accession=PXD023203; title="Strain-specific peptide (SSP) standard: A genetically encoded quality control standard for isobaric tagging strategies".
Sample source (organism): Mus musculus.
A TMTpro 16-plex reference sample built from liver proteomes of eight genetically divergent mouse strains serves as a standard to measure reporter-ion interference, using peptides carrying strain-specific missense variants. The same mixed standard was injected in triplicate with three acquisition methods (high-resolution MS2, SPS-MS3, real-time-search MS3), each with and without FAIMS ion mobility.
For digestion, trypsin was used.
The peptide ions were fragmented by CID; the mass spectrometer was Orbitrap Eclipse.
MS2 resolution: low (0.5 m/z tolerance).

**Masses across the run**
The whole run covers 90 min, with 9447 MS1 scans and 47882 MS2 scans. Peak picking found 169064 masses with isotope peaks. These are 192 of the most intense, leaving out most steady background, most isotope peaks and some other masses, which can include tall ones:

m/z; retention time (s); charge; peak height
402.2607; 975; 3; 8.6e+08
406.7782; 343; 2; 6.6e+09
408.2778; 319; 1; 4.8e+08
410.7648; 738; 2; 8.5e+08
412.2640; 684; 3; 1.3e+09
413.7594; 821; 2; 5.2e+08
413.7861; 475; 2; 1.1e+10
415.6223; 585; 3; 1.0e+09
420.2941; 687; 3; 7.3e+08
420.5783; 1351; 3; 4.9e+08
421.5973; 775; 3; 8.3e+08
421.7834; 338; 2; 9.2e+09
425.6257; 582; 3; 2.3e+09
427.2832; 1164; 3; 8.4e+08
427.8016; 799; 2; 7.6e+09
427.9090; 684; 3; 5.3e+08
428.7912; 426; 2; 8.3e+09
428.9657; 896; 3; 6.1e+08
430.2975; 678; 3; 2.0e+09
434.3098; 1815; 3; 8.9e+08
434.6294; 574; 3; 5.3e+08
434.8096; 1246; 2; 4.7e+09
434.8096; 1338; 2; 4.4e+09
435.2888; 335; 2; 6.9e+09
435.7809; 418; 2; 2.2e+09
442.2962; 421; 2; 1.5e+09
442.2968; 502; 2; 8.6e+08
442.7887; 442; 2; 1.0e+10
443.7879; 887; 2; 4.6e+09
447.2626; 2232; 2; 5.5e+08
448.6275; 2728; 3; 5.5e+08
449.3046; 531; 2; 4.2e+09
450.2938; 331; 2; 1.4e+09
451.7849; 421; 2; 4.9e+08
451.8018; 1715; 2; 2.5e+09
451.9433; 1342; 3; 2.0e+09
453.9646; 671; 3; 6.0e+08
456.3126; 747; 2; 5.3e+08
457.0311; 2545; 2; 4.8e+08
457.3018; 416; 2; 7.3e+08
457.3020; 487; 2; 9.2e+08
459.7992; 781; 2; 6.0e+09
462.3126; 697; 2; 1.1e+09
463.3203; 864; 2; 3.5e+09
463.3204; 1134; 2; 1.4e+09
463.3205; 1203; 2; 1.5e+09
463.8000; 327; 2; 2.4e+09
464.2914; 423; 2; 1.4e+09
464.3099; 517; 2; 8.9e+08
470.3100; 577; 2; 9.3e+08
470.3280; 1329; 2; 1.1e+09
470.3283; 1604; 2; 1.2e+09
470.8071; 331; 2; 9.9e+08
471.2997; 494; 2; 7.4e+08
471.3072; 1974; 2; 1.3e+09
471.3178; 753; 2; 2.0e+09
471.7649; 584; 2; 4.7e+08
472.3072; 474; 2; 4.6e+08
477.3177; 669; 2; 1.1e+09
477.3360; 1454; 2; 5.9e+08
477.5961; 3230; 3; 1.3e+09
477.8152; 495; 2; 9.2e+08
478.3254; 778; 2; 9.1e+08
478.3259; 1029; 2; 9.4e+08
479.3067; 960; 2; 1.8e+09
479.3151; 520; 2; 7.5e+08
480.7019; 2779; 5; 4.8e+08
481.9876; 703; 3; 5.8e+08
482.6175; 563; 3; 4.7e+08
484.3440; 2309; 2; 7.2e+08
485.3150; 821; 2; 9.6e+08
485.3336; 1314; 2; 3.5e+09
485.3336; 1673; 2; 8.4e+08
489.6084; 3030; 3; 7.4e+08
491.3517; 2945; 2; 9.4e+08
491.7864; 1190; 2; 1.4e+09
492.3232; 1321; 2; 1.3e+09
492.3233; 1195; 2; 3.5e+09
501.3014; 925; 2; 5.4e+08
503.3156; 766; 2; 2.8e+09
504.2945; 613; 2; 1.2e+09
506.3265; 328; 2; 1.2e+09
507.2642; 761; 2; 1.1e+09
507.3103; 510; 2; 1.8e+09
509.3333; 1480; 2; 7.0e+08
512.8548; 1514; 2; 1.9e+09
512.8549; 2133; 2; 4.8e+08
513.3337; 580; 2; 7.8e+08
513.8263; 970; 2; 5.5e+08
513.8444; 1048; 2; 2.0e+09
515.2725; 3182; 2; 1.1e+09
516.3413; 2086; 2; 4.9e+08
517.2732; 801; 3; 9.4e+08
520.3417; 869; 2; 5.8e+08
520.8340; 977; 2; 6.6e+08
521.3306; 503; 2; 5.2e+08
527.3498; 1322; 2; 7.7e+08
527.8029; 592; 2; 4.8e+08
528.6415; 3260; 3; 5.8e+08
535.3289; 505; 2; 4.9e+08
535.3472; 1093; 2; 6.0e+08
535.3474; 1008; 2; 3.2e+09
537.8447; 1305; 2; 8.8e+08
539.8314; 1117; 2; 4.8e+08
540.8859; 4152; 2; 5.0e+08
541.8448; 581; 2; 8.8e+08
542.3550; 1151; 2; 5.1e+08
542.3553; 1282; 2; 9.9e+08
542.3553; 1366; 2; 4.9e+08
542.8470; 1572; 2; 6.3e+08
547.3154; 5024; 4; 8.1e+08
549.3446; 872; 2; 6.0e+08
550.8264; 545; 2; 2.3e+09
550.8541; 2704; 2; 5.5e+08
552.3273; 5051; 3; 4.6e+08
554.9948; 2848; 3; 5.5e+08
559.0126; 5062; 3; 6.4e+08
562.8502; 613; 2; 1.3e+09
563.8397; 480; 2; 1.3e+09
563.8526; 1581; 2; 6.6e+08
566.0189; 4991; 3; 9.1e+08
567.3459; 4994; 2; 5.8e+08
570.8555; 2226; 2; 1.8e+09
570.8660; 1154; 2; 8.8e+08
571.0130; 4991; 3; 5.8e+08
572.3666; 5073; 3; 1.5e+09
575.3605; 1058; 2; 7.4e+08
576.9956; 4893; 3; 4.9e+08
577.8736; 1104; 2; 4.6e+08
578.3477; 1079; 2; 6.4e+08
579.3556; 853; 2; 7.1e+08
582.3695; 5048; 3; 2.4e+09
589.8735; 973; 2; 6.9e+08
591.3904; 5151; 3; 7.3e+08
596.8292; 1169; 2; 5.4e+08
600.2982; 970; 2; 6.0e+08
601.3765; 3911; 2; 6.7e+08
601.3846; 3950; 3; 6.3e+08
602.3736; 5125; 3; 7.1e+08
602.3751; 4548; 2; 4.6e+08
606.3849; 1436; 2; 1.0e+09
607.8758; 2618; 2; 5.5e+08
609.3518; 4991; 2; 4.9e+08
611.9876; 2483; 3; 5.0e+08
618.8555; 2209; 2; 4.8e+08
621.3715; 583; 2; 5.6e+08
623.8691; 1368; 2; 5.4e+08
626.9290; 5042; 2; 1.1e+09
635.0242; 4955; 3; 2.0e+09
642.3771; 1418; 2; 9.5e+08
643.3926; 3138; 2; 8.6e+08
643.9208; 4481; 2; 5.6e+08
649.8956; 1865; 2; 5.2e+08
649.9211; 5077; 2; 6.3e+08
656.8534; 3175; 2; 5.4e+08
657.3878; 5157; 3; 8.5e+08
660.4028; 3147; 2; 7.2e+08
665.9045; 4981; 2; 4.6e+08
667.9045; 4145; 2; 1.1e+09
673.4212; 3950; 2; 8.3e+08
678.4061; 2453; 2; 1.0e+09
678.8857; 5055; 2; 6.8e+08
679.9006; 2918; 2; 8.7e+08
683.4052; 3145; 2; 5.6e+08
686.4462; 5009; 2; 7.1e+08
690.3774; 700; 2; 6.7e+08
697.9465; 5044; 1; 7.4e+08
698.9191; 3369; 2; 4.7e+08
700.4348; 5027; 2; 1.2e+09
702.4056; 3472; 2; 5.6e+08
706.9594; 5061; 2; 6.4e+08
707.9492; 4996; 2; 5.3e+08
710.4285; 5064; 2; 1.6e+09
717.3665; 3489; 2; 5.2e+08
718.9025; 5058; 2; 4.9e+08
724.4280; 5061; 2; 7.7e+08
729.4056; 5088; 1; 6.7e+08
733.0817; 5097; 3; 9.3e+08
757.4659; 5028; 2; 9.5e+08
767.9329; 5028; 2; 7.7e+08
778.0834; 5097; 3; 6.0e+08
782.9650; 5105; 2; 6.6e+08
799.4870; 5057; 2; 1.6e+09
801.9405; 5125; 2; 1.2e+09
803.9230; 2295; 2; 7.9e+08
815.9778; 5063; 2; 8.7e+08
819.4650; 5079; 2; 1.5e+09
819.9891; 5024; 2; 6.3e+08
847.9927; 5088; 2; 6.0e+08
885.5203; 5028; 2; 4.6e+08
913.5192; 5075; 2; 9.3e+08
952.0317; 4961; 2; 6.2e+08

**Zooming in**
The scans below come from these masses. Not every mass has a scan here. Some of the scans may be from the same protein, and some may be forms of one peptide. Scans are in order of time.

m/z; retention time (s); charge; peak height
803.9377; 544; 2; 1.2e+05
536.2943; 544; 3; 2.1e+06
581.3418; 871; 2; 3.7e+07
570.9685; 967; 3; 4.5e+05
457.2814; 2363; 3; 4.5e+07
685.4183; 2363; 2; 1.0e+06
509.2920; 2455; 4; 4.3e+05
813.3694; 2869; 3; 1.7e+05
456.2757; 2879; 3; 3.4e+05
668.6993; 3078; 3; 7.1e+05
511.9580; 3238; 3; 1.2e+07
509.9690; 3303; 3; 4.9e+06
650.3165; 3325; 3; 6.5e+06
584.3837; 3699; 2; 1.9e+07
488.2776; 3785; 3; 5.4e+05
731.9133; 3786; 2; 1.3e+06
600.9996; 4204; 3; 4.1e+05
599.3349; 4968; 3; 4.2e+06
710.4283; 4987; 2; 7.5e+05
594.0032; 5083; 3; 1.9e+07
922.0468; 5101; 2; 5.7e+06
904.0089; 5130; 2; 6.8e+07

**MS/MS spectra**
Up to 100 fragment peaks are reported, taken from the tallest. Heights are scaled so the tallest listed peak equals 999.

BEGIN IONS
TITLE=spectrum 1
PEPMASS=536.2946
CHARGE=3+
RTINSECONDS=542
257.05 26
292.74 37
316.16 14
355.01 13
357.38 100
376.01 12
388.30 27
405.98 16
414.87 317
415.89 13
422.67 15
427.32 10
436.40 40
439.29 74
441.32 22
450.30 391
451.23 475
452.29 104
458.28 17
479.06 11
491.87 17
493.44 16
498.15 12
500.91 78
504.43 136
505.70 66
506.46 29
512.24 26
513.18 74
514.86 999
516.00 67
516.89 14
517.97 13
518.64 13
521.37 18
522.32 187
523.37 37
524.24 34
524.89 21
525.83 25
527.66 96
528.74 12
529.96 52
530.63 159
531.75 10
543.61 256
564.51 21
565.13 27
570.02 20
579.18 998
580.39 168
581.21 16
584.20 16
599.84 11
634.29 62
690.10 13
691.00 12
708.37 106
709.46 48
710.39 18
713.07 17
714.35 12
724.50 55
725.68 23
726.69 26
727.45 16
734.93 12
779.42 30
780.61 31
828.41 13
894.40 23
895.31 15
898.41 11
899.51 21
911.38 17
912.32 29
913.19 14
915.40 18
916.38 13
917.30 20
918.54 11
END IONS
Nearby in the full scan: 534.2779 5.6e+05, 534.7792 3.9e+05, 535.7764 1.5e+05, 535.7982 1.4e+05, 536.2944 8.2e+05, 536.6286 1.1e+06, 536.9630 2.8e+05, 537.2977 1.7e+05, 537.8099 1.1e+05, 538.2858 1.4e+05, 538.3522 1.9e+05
Ions assigned: 451.23 (y1), 522.32 (y2), 708.37 (y4), 779.42 (y5), 894.40 (y6), 512.24 (y7(2+)), 513.18 (b2), 257.05 (b2(2+)), 292.74 (b3(2+)), 357.38 (b4(2+)), 414.87 (b5(2+)), 899.51 (b6), 450.30 (b6(2+)), 514.86 (b7(2+)), 543.61 (b8(2+)), 579.18 (y3 or b9(2+)), 530.63 (precursor-H2O(3+)), 452.29 (y1 M+1), 523.37 (y2 M+1), 709.46 (y4 M+1), 895.31 (y6 M+1)
Putative peptide: [+304.2071]-AHAEDAEGAK[+304.2071] (prob. 0.99)
From: N-acetylglutamate synthase, mitochondrial (Nags, Q8R4H7)

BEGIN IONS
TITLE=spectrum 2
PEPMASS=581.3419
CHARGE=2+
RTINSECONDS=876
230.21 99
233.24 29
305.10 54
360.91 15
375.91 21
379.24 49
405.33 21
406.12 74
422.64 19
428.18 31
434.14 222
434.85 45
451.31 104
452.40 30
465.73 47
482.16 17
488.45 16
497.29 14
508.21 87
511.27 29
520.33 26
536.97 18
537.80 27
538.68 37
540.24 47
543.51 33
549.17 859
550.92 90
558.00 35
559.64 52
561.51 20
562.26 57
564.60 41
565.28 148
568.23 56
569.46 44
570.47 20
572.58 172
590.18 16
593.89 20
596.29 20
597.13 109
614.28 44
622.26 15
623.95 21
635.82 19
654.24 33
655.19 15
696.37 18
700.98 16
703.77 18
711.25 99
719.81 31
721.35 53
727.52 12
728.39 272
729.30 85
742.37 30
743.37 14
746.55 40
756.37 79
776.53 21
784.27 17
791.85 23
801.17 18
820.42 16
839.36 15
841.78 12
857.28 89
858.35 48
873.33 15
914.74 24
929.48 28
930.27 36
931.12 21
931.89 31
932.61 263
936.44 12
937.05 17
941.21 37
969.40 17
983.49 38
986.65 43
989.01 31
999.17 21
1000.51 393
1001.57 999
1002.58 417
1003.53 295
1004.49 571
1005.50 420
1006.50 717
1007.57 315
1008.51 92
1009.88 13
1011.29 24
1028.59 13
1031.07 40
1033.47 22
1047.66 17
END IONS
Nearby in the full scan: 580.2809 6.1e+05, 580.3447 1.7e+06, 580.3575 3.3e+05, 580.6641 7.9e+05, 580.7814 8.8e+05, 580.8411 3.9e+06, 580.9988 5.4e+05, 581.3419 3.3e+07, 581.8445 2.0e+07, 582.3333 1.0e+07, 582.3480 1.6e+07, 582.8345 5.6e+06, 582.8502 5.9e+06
Ions assigned: nothing assigned
Putative peptide: no confident match

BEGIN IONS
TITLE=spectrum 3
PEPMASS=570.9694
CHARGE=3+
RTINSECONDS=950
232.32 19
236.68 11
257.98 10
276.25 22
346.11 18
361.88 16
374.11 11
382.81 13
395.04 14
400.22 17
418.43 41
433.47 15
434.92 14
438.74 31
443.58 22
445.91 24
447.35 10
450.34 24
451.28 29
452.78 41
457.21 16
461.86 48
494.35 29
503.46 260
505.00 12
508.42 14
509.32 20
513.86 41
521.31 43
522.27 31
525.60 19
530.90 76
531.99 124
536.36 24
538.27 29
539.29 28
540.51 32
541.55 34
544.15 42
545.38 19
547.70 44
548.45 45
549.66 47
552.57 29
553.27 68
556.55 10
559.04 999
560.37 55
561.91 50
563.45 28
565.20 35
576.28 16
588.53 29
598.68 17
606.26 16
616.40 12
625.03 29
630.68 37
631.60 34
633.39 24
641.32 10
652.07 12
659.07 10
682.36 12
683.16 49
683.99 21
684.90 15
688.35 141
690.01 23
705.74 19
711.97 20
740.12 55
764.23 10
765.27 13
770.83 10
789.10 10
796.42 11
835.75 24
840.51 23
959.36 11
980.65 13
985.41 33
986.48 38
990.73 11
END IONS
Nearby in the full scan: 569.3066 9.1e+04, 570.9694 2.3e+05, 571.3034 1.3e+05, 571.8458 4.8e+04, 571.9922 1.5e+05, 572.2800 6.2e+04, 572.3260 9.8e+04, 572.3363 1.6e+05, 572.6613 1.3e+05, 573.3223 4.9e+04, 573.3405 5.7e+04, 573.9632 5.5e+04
Ions assigned: 560.37 (y5), 688.35 (y7), 438.74 (y9(2+)), 461.86 (b7(2+)), 588.53 (b3-H2O), 531.99 (b9-H2O(2+))
Putative peptide: [+304.2071]-TVTTGASTGADVNGR (prob. 0.90)
From: Aldehyde oxidase 3 (Aox3, G3X982)

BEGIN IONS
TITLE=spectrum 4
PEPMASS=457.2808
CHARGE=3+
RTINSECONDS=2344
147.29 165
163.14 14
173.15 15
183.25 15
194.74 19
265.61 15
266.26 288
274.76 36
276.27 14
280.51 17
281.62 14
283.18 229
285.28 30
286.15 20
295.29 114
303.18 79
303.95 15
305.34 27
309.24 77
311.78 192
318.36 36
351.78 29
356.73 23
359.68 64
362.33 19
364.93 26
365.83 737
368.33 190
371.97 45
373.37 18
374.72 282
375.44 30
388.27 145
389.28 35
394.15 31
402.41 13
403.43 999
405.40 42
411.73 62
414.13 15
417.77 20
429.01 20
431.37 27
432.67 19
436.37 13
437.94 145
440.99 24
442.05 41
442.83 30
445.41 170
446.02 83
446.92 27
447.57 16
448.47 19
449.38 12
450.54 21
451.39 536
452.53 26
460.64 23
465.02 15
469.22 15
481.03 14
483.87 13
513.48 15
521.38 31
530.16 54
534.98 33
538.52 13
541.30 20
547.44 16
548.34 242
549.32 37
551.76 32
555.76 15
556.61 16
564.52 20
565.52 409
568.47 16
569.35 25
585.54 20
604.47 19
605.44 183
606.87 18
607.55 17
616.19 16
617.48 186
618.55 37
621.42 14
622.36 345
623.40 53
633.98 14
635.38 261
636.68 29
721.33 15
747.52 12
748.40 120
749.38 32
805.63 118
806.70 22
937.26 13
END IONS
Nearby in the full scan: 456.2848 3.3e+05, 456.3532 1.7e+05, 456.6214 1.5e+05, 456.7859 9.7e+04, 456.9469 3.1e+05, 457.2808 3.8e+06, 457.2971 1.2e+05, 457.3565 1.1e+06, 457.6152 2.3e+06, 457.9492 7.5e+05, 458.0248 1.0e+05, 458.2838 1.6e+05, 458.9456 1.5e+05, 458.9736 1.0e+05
Ions assigned: 565.52 (y2), 283.18 (y2(2+)), 622.36 (y3), 311.78 (y3(2+)), 368.33 (y4(2+)), 411.73 (y5(2+)), 548.34 (b3), 635.38 (b4), 318.36 (b4(2+)), 748.40 (b5), 374.72 (b5(2+)), 805.63 (b6), 403.43 (b6(2+)), 605.44 (y3-NH3), 365.83 (b5-H2O(2+)), 549.32 (b3 M+1), 623.40 (y3 M+1), 749.38 (b5 M+1), 806.70 (b6 M+1)
Putative peptide: [+304.2071]-GSVSLGNK[+304.2071] (prob. 0.99)
From: Sorbitol dehydrogenase (Sord, Q64442)

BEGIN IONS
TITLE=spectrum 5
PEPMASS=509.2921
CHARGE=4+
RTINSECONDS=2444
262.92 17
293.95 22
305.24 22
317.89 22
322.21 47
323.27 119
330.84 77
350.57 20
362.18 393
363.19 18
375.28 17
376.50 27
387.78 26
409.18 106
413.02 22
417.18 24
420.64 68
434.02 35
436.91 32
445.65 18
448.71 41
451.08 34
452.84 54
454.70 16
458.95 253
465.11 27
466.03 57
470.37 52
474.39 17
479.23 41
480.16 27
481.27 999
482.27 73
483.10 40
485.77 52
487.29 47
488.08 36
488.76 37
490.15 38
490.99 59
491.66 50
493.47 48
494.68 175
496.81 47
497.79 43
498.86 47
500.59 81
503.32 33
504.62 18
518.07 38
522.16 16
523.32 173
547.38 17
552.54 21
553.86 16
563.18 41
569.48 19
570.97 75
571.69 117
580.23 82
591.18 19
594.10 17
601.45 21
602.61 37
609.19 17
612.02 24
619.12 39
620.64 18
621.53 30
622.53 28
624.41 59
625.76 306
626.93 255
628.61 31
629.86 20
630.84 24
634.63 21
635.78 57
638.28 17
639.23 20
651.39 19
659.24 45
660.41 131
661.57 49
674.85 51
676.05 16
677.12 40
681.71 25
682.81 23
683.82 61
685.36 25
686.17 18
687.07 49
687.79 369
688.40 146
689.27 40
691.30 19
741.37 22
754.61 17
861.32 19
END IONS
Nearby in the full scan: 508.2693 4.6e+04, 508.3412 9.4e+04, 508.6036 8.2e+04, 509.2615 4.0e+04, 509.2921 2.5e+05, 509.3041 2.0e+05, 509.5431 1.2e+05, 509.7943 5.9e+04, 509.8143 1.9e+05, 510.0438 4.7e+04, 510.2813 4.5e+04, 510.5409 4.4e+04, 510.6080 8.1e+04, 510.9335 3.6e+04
Ions assigned: nothing assigned
Putative peptide: unassigned

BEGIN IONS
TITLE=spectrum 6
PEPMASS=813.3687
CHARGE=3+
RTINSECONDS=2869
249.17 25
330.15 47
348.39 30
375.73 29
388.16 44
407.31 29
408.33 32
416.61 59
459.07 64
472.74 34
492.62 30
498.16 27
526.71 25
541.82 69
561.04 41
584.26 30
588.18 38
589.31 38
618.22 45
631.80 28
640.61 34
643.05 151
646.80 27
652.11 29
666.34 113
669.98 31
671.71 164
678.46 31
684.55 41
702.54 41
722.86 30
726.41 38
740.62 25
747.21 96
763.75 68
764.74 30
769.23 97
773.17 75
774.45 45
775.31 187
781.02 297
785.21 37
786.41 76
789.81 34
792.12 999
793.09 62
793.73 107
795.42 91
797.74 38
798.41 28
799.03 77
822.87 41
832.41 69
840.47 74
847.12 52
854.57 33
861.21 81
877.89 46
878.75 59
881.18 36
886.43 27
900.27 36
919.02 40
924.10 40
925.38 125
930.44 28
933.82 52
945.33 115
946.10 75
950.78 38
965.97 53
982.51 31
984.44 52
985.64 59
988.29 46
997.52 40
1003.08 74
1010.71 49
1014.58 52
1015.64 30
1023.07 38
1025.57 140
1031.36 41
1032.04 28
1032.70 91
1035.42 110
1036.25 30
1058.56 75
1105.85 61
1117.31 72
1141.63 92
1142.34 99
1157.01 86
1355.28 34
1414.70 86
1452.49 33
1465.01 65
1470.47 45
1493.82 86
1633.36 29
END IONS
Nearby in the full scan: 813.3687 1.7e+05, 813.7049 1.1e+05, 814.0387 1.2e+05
Ions assigned: 498.16 (y4), 984.44 (y7), 643.05 (y10(2+)), 671.71 (y11(2+)), 747.21 (y12(2+)), 925.38 (y16(2+)), 775.31 (b4), 945.33 (b6), 678.46 (b10(2+)), 877.89 (b13(2+)), 1035.42 (b15(2+)), 666.34 (y5-H2O)
Putative peptide: [+304.2071]-M[+15.9949]HSVGIC[+47.9847]GSDVHYWEHGR (prob. 0.85) / something else (prob. 0.15)
From: Sorbitol dehydrogenase (Sord, Q64442)

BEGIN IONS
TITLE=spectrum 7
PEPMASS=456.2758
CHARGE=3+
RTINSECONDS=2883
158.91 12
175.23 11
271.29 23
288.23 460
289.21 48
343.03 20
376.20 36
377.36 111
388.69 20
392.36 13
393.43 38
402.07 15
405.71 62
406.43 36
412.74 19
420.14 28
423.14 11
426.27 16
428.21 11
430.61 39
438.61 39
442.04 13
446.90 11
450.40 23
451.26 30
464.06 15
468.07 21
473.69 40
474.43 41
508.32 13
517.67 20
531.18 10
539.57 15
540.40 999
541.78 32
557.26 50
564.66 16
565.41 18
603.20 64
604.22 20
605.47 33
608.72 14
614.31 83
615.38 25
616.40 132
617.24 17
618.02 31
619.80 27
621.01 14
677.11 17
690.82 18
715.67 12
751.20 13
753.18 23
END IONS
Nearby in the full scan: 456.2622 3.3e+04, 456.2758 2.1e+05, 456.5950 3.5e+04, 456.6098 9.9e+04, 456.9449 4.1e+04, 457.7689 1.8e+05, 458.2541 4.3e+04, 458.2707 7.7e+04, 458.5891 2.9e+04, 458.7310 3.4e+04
Ions assigned: 288.23 (y2), 557.26 (y5), 614.31 (y6), 376.20 (y7(2+)), 616.40 (b3), 377.36 (b4(2+)), 405.71 (b5(2+)), 540.40 (b8(2+)), 615.38 (y6 M+1), 617.24 (b3 M+1)
Putative peptide: [+304.2071]-LVVHGPGDIR (prob. 0.99)
From: Sorbitol dehydrogenase (Sord, Q64442)

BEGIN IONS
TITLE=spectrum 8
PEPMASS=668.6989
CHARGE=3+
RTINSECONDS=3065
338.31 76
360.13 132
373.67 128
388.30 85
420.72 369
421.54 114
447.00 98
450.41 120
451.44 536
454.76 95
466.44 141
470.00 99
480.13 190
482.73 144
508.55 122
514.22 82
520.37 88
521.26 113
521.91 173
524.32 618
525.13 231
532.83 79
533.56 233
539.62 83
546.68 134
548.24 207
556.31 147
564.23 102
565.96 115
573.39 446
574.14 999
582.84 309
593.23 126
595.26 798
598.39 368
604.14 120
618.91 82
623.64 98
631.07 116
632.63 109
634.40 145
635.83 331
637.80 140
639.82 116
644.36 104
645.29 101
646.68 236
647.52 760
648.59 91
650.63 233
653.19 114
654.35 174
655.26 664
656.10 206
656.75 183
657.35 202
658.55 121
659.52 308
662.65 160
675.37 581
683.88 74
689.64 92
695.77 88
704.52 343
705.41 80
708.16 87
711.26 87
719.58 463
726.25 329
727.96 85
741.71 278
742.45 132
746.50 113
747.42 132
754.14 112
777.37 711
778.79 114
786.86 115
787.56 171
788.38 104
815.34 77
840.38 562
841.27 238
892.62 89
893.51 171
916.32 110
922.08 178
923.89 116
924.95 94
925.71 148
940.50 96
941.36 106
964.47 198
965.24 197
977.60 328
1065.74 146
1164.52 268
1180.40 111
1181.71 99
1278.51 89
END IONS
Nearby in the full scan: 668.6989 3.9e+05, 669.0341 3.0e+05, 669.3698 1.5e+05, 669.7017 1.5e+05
Ions assigned: 451.44 (y1), 598.39 (y2), 655.26 (y3), 726.25 (y4), 840.38 (y5), 420.72 (y5(2+)), 556.31 (y8(2+)), 338.31 (b3(2+)), 893.51 (b5), 964.47 (b6), 482.73 (b6(2+)), 1164.52 (b8), 582.84 (b8(2+)), 1278.51 (b9), 639.82 (b9(2+)), 777.37 (b12(2+)), 524.32 (b7-H2O(2+)), 675.37 (b3 or b10(2+)), 656.10 (y3 M+1), 841.27 (y5 M+1)
Putative peptide: [+304.2071]-QQNAFATVNAGM[+15.9949]K[+304.2071] (prob. 0.99)
From: Aldehyde oxidase 3 (Aox3, G3X982)

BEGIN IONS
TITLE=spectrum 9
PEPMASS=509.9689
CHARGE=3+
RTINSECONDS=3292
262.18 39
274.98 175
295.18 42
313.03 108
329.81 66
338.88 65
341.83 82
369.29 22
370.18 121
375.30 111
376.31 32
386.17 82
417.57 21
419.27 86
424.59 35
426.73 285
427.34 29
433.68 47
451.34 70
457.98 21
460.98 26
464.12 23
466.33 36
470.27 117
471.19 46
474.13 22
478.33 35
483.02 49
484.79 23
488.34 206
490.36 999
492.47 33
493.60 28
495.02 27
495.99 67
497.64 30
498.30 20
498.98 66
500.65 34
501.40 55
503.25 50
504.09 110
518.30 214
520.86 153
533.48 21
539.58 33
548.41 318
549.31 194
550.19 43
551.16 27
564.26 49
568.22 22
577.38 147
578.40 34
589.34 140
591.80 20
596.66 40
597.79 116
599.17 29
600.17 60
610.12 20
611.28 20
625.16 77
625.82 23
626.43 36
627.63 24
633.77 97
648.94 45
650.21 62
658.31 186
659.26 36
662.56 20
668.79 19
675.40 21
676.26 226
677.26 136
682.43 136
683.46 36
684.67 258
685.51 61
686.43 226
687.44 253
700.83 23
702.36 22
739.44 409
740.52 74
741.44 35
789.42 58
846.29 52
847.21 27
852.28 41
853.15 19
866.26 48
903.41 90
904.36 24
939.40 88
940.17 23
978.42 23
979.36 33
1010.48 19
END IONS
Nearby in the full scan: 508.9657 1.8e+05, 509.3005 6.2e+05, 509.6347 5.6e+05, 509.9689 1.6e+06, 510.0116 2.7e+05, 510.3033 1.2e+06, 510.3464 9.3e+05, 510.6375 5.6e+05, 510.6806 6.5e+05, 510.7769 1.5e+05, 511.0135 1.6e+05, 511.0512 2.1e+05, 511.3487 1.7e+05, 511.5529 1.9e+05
Ions assigned: 262.18 (y2), 375.30 (y3), 488.34 (y4), 682.43 (y6), 341.83 (y6(2+)), 739.44 (y7), 370.18 (y7(2+)), 426.73 (y8(2+)), 419.27 (b1), 518.30 (b2), 589.34 (b3), 789.42 (b5), 903.41 (b7), 520.86 (b8(2+)), 577.38 (b9(2+)), 633.77 (b10(2+)), 658.31 (b4-H2O), 490.36 (a2), 470.27 (y9(2+) or y4-H2O), 504.09 (precursor-H2O(3+)), 376.31 (y3 M+1), 659.26 (b4-H2O M+1), 683.46 (y6 M+1), 740.52 (y7 M+1), 904.36 (b7 M+1)
Putative peptide: [+304.2071]-NVASLGGHIISR (prob. 0.99)
From: Aldehyde oxidase 3 (Aox3, G3X982)

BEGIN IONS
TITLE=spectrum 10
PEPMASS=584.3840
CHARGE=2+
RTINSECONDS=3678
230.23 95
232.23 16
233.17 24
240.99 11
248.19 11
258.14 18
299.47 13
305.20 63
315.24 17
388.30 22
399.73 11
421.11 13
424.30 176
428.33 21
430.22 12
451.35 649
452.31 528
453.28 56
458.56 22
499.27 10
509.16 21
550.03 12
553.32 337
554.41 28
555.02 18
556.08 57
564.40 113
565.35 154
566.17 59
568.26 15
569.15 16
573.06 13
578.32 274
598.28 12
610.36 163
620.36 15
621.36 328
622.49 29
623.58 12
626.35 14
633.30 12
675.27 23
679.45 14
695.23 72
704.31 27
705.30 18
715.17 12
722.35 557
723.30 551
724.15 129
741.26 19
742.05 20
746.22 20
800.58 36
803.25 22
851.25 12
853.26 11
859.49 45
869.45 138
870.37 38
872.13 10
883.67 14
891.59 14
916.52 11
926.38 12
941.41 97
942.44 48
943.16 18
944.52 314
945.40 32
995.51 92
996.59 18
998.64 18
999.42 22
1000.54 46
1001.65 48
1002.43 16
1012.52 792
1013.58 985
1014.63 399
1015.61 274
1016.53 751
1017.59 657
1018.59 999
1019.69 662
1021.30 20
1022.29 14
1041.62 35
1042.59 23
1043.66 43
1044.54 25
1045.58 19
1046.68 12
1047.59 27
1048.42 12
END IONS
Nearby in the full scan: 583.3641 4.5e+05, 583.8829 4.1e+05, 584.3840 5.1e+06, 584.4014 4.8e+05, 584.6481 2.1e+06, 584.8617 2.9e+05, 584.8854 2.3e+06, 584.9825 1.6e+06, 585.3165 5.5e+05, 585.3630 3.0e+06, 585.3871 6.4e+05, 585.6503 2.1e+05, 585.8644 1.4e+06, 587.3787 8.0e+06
Ions assigned: nothing assigned
Putative peptide: unidentified

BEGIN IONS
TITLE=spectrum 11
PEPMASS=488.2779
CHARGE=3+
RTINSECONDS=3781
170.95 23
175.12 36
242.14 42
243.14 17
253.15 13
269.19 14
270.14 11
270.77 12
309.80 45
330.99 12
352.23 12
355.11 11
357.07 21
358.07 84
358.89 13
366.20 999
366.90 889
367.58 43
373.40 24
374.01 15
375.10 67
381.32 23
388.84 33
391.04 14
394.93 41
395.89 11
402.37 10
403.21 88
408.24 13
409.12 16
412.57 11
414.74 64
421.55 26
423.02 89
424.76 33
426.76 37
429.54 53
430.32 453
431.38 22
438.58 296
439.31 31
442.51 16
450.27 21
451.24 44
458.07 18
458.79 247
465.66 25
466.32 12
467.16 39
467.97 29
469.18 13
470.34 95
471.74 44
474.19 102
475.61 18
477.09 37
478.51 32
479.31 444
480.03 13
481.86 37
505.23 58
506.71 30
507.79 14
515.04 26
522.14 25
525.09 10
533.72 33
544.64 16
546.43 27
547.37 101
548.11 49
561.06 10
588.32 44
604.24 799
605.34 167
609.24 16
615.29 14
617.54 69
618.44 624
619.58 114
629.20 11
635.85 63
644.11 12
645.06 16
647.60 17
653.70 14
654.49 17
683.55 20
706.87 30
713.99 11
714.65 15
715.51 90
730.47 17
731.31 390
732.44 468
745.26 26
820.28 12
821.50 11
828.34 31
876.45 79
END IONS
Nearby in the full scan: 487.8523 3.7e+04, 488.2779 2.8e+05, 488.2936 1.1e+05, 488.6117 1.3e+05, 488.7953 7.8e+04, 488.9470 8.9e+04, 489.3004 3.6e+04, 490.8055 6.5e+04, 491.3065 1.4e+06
Ions assigned: 175.12 (y1), 375.10 (y3), 547.37 (y5), 604.24 (y6), 732.44 (y7), 366.90 (y7(2+)), 423.02 (y8(2+)), 505.23 (b2), 618.44 (b3), 731.31 (b4), 430.32 (b5(2+)), 458.79 (b6(2+)), 605.34 (y6 M+1), 619.58 (b3 M+1)
Putative peptide: [+304.2071]-AELLQGGDSLR (prob. 0.99)
From: Vesicle transport protein SEC20 (Bnip1, Q6QD59)

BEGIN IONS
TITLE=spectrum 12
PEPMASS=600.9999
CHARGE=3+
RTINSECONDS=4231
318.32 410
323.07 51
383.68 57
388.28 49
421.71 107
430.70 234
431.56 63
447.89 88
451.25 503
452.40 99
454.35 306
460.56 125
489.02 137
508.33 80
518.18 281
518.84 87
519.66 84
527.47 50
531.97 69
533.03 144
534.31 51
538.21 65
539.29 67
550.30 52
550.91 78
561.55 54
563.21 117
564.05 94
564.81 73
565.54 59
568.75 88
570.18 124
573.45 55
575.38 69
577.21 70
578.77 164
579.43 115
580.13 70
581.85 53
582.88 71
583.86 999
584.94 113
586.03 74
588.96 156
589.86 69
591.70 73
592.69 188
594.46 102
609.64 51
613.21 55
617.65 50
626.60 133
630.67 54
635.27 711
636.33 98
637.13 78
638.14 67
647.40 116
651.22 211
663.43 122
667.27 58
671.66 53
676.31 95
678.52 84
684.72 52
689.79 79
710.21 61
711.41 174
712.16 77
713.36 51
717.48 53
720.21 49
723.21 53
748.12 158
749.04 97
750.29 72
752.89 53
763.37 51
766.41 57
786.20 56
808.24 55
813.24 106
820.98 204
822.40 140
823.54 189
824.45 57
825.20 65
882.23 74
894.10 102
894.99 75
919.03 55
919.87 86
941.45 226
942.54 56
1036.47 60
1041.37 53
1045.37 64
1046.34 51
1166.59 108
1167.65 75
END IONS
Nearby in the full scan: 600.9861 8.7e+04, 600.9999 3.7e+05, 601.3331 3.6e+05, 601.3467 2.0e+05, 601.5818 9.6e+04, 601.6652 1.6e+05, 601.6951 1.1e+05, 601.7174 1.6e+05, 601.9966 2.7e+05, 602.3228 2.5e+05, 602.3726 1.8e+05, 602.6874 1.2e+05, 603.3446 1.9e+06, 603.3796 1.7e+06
Ions assigned: 451.25 (y1), 538.21 (y2), 635.27 (y3), 318.32 (y3(2+)), 766.41 (y4), 447.89 (y5(2+)), 454.35 (b5(2+)), 518.18 (b6(2+)), 1166.59 (b7), 583.86 (b7(2+)), 676.31 (b3-NH3 or b9(2+)), 452.40 (y1 M+1), 636.33 (y3 M+1), 1167.65 (b7 M+1)
Putative peptide: [+304.2071]-M[+15.9949]LQDVQMPSK[+304.2071] (prob. 0.99)
From: Dipeptidyl peptidase 4 (Dpp4, P28843)

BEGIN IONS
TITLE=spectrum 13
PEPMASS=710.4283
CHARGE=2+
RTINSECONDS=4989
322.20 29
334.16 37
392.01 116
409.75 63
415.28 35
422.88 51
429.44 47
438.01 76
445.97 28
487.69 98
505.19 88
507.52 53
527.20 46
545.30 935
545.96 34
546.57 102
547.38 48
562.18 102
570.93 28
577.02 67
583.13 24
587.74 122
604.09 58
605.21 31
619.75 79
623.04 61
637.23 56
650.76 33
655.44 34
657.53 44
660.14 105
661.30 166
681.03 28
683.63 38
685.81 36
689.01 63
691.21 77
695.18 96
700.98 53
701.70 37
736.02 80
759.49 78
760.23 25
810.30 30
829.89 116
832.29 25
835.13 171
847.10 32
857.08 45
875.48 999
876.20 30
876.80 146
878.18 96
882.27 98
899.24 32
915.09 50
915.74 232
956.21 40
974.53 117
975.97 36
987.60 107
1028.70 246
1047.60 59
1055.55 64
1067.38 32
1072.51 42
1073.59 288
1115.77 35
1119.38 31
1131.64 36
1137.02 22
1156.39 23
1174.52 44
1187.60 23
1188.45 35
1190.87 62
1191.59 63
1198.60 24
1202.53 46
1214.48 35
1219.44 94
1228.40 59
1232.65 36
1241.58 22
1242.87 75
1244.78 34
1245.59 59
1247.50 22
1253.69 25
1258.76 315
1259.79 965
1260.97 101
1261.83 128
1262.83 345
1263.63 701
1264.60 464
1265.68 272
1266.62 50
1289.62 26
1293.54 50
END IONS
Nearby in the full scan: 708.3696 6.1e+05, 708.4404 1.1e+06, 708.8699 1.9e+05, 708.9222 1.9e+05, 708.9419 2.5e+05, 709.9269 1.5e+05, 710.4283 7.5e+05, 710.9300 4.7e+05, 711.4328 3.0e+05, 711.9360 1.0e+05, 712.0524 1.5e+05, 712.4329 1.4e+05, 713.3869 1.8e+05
Ions assigned: 545.30 (y5), 660.14 (y6), 759.49 (y7), 1028.70 (y10), 392.01 (b1), 505.19 (b2), 562.18 (b3), 661.30 (b4), 875.48 (b6), 974.53 (b7), 1073.59 (b8), 1174.52 (b9), 1245.59 (b10), 527.20 (y5-H2O), 1055.55 (b8-H2O)
Putative peptide: [+304.2071]-SLGVVDVVTAR (prob. 0.99)
From: Aldehyde oxidase 3 (Aox3, G3X982)

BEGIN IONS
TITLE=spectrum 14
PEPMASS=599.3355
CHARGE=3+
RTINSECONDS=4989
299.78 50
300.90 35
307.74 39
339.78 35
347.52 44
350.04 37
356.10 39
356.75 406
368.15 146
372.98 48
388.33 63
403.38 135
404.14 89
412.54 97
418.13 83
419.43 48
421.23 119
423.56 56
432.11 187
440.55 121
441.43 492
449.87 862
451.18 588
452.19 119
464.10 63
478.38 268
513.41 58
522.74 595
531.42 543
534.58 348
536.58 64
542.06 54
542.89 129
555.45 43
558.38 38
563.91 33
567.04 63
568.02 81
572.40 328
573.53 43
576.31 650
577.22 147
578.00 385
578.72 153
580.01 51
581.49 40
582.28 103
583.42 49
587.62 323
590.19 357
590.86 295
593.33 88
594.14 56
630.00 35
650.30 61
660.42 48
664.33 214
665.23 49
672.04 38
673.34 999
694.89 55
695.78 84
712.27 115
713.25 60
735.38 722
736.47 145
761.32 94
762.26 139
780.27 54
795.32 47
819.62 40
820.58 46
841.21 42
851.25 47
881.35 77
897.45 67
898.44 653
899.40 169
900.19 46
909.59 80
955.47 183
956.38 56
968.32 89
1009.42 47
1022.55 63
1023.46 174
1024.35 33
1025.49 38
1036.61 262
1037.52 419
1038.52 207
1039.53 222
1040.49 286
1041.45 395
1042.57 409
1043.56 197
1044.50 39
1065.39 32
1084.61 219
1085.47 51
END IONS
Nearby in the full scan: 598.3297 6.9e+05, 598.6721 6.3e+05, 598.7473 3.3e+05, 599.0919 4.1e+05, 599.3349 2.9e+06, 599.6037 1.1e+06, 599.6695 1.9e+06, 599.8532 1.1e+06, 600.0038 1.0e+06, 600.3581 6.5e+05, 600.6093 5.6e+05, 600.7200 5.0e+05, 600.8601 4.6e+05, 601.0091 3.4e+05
Ions assigned: 451.18 (y1), 712.27 (y3), 356.75 (y3(2+)), 421.23 (y4(2+)), 531.42 (y6(2+)), 664.33 (b3), 735.38 (b4), 955.47 (b6), 478.38 (b6(2+)), 1084.61 (b7), 542.89 (b7(2+)), 590.86 (b8-H2O(2+)), 449.87 (b5(2+) or y5(2+)), 673.34 (b9(2+) or y9(2+)), 898.44 (b5 or y5), 593.33 (precursor-H2O(3+)), 665.23 (b3 M+1), 713.25 (y3 M+1), 736.47 (b4 M+1), 956.38 (b6 M+1), 1085.47 (b7 M+1)
Putative peptide: [+304.2071]-FIVAYGENM[+15.9949]K[+304.2071] (prob. 0.99)
From: Thiol S-methyltransferase TMT1B (Tmt1b, Q9DD20)

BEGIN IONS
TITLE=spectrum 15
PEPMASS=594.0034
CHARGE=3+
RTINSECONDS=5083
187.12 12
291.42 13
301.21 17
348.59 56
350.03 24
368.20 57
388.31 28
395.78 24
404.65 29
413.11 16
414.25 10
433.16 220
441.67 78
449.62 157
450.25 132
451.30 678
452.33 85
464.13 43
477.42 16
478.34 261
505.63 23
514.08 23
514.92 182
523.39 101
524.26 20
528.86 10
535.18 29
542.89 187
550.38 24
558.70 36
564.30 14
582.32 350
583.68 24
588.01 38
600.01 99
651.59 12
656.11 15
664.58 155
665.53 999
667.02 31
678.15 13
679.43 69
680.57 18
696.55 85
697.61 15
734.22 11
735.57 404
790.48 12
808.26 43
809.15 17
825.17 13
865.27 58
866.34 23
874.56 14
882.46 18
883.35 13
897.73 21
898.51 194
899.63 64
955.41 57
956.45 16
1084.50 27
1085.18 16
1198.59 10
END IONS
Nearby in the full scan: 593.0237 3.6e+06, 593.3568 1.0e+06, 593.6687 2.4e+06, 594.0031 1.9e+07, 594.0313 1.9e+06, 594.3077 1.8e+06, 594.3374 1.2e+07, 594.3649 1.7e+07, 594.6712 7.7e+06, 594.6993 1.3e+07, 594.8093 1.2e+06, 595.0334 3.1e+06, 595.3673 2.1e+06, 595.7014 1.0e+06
Compared with scan 14, this peptide measures about 16.00 Da lighter. Recurring here: scan 14's b3, b4, b6, b6(2+), b7, b7(2+) and y1. Moved by the same mass, divided by the ion's charge: that scan's y3 to 696.55, y6(2+) to 523.39.
Ions assigned: 451.30 (y1), 582.32 (y2), 696.55 (y3), 882.46 (y5), 441.67 (y5(2+)), 523.39 (y6(2+)), 558.70 (y7(2+)), 664.58 (b3), 735.57 (b4), 898.51 (b5), 449.62 (b5(2+)), 955.41 (b6), 478.34 (b6(2+)), 1084.50 (b7), 542.89 (b7(2+)), 600.01 (b8(2+)), 665.53 (b9(2+)), 679.43 (y3-NH3), 680.57 (y3-NH3 M+1), 697.61 (y3 M+1), 883.35 (y5 M+1), 899.63 (b5 M+1), 956.45 (b6 M+1)
Putative peptide: [+304.2071]-FIVAYGENMK[+304.2071] (prob. 0.99)
From: Thiol S-methyltransferase TMT1B (Tmt1b, Q9DD20)

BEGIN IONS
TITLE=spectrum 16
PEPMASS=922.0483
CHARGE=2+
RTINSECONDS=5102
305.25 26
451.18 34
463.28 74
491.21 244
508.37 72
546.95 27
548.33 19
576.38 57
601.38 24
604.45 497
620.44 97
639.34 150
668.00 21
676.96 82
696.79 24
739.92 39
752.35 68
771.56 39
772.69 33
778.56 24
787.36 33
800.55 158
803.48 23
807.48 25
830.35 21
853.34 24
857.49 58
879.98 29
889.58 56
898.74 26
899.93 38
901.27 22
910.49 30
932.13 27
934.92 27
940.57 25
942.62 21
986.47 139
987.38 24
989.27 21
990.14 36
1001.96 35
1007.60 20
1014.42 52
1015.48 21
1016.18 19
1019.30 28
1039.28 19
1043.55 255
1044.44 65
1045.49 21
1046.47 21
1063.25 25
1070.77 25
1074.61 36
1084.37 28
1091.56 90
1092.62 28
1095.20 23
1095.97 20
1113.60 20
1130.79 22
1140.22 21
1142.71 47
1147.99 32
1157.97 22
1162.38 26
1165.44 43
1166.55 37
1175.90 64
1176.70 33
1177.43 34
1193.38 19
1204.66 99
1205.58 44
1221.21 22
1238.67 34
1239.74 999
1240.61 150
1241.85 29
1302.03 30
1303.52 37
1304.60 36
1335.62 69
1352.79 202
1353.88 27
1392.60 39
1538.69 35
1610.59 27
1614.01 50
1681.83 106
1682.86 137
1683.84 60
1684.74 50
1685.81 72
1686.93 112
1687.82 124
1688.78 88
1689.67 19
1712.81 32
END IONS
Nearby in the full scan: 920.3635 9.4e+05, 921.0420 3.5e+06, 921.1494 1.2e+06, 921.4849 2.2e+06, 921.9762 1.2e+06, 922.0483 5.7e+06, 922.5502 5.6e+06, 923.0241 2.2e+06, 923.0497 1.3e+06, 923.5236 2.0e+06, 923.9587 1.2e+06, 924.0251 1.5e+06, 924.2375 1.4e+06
Ions assigned: 451.18 (y1), 508.37 (y2), 639.34 (y3), 752.35 (y4), 889.58 (y5), 986.47 (y6), 1043.55 (y7), 1142.71 (y8), 1239.74 (y9), 620.44 (y9(2+)), 1352.79 (y10), 676.96 (y10(2+)), 491.21 (b1), 604.45 (b2), 800.55 (b4), 857.49 (b5), 1091.56 (b7), 1204.66 (b8), 1392.60 (b10), 463.28 (a1), 576.38 (a2), 987.38 (y6 M+1), 1044.44 (y7 M+1), 1092.62 (b7 M+1), 1205.58 (b8 M+1), 1240.61 (y9 M+1), 1353.88 (y10 M+1)
Putative peptide: [+304.2071]-WLPVGPHIMGK[+304.2071] (prob. 0.99)
From: Thiol S-methyltransferase TMT1B (Tmt1b, Q9DD20)

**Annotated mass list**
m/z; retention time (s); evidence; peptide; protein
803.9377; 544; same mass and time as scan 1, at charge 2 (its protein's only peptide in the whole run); [+304.2071]-AHAEDAEGAK[+304.2071]; Nags (rests on one peptide)
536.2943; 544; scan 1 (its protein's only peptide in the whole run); [+304.2071]-AHAEDAEGAK[+304.2071]; Nags (rests on one peptide)
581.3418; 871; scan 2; unlabelled; -
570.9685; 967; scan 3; [+304.2071]-TVTTGASTGADVNGR; Aox3
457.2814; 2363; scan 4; [+304.2071]-GSVSLGNK[+304.2071]; Sord
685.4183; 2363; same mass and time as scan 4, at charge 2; [+304.2071]-GSVSLGNK[+304.2071]; Sord
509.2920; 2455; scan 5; unlabelled; -
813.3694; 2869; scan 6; [+304.2071]-M[+15.9949]HSVGIC[+47.9847]GSDVHYWEHGR; Sord
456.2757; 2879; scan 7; [+304.2071]-LVVHGPGDIR; Sord
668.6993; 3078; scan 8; [+304.2071]-QQNAFATVNAGM[+15.9949]K[+304.2071]; Aox3
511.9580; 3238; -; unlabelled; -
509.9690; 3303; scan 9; [+304.2071]-NVASLGGHIISR; Aox3
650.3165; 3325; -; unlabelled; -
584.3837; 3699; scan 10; unlabelled; -
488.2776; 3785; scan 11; [+304.2071]-AELLQGGDSLR; Bnip1
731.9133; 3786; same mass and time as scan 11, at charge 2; [+304.2071]-AELLQGGDSLR; Bnip1
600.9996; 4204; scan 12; [+304.2071]-M[+15.9949]LQDVQMPSK[+304.2071]; Dpp4
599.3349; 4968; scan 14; [+304.2071]-FIVAYGENM[+15.9949]K[+304.2071]; Tmt1b
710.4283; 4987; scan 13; [+304.2071]-SLGVVDVVTAR; Aox3
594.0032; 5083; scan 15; [+304.2071]-FIVAYGENMK[+304.2071]; Tmt1b
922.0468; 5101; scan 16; [+304.2071]-WLPVGPHIMGK[+304.2071]; Tmt1b
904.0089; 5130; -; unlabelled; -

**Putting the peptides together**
- Scans 3, 8, 9 and 13: 4 peptides of Aldehyde oxidase 3 (Aox3, G3X982). These scans cover residues 351-362, 434-446, 635-645 and 1079-1093 of its 1335 residues.
- Scans 4, 6 and 7: 3 peptides of Sorbitol dehydrogenase (Sord, Q64442). These scans cover residues 12-21, 39-56 and 168-175 of its 357 residues.
- Scans 14, 15 and 16: 2 peptides of Thiol S-methyltransferase TMT1B (Tmt1b, Q9DD20). These scans cover residues 122-131 and 231-241 of its 244 residues.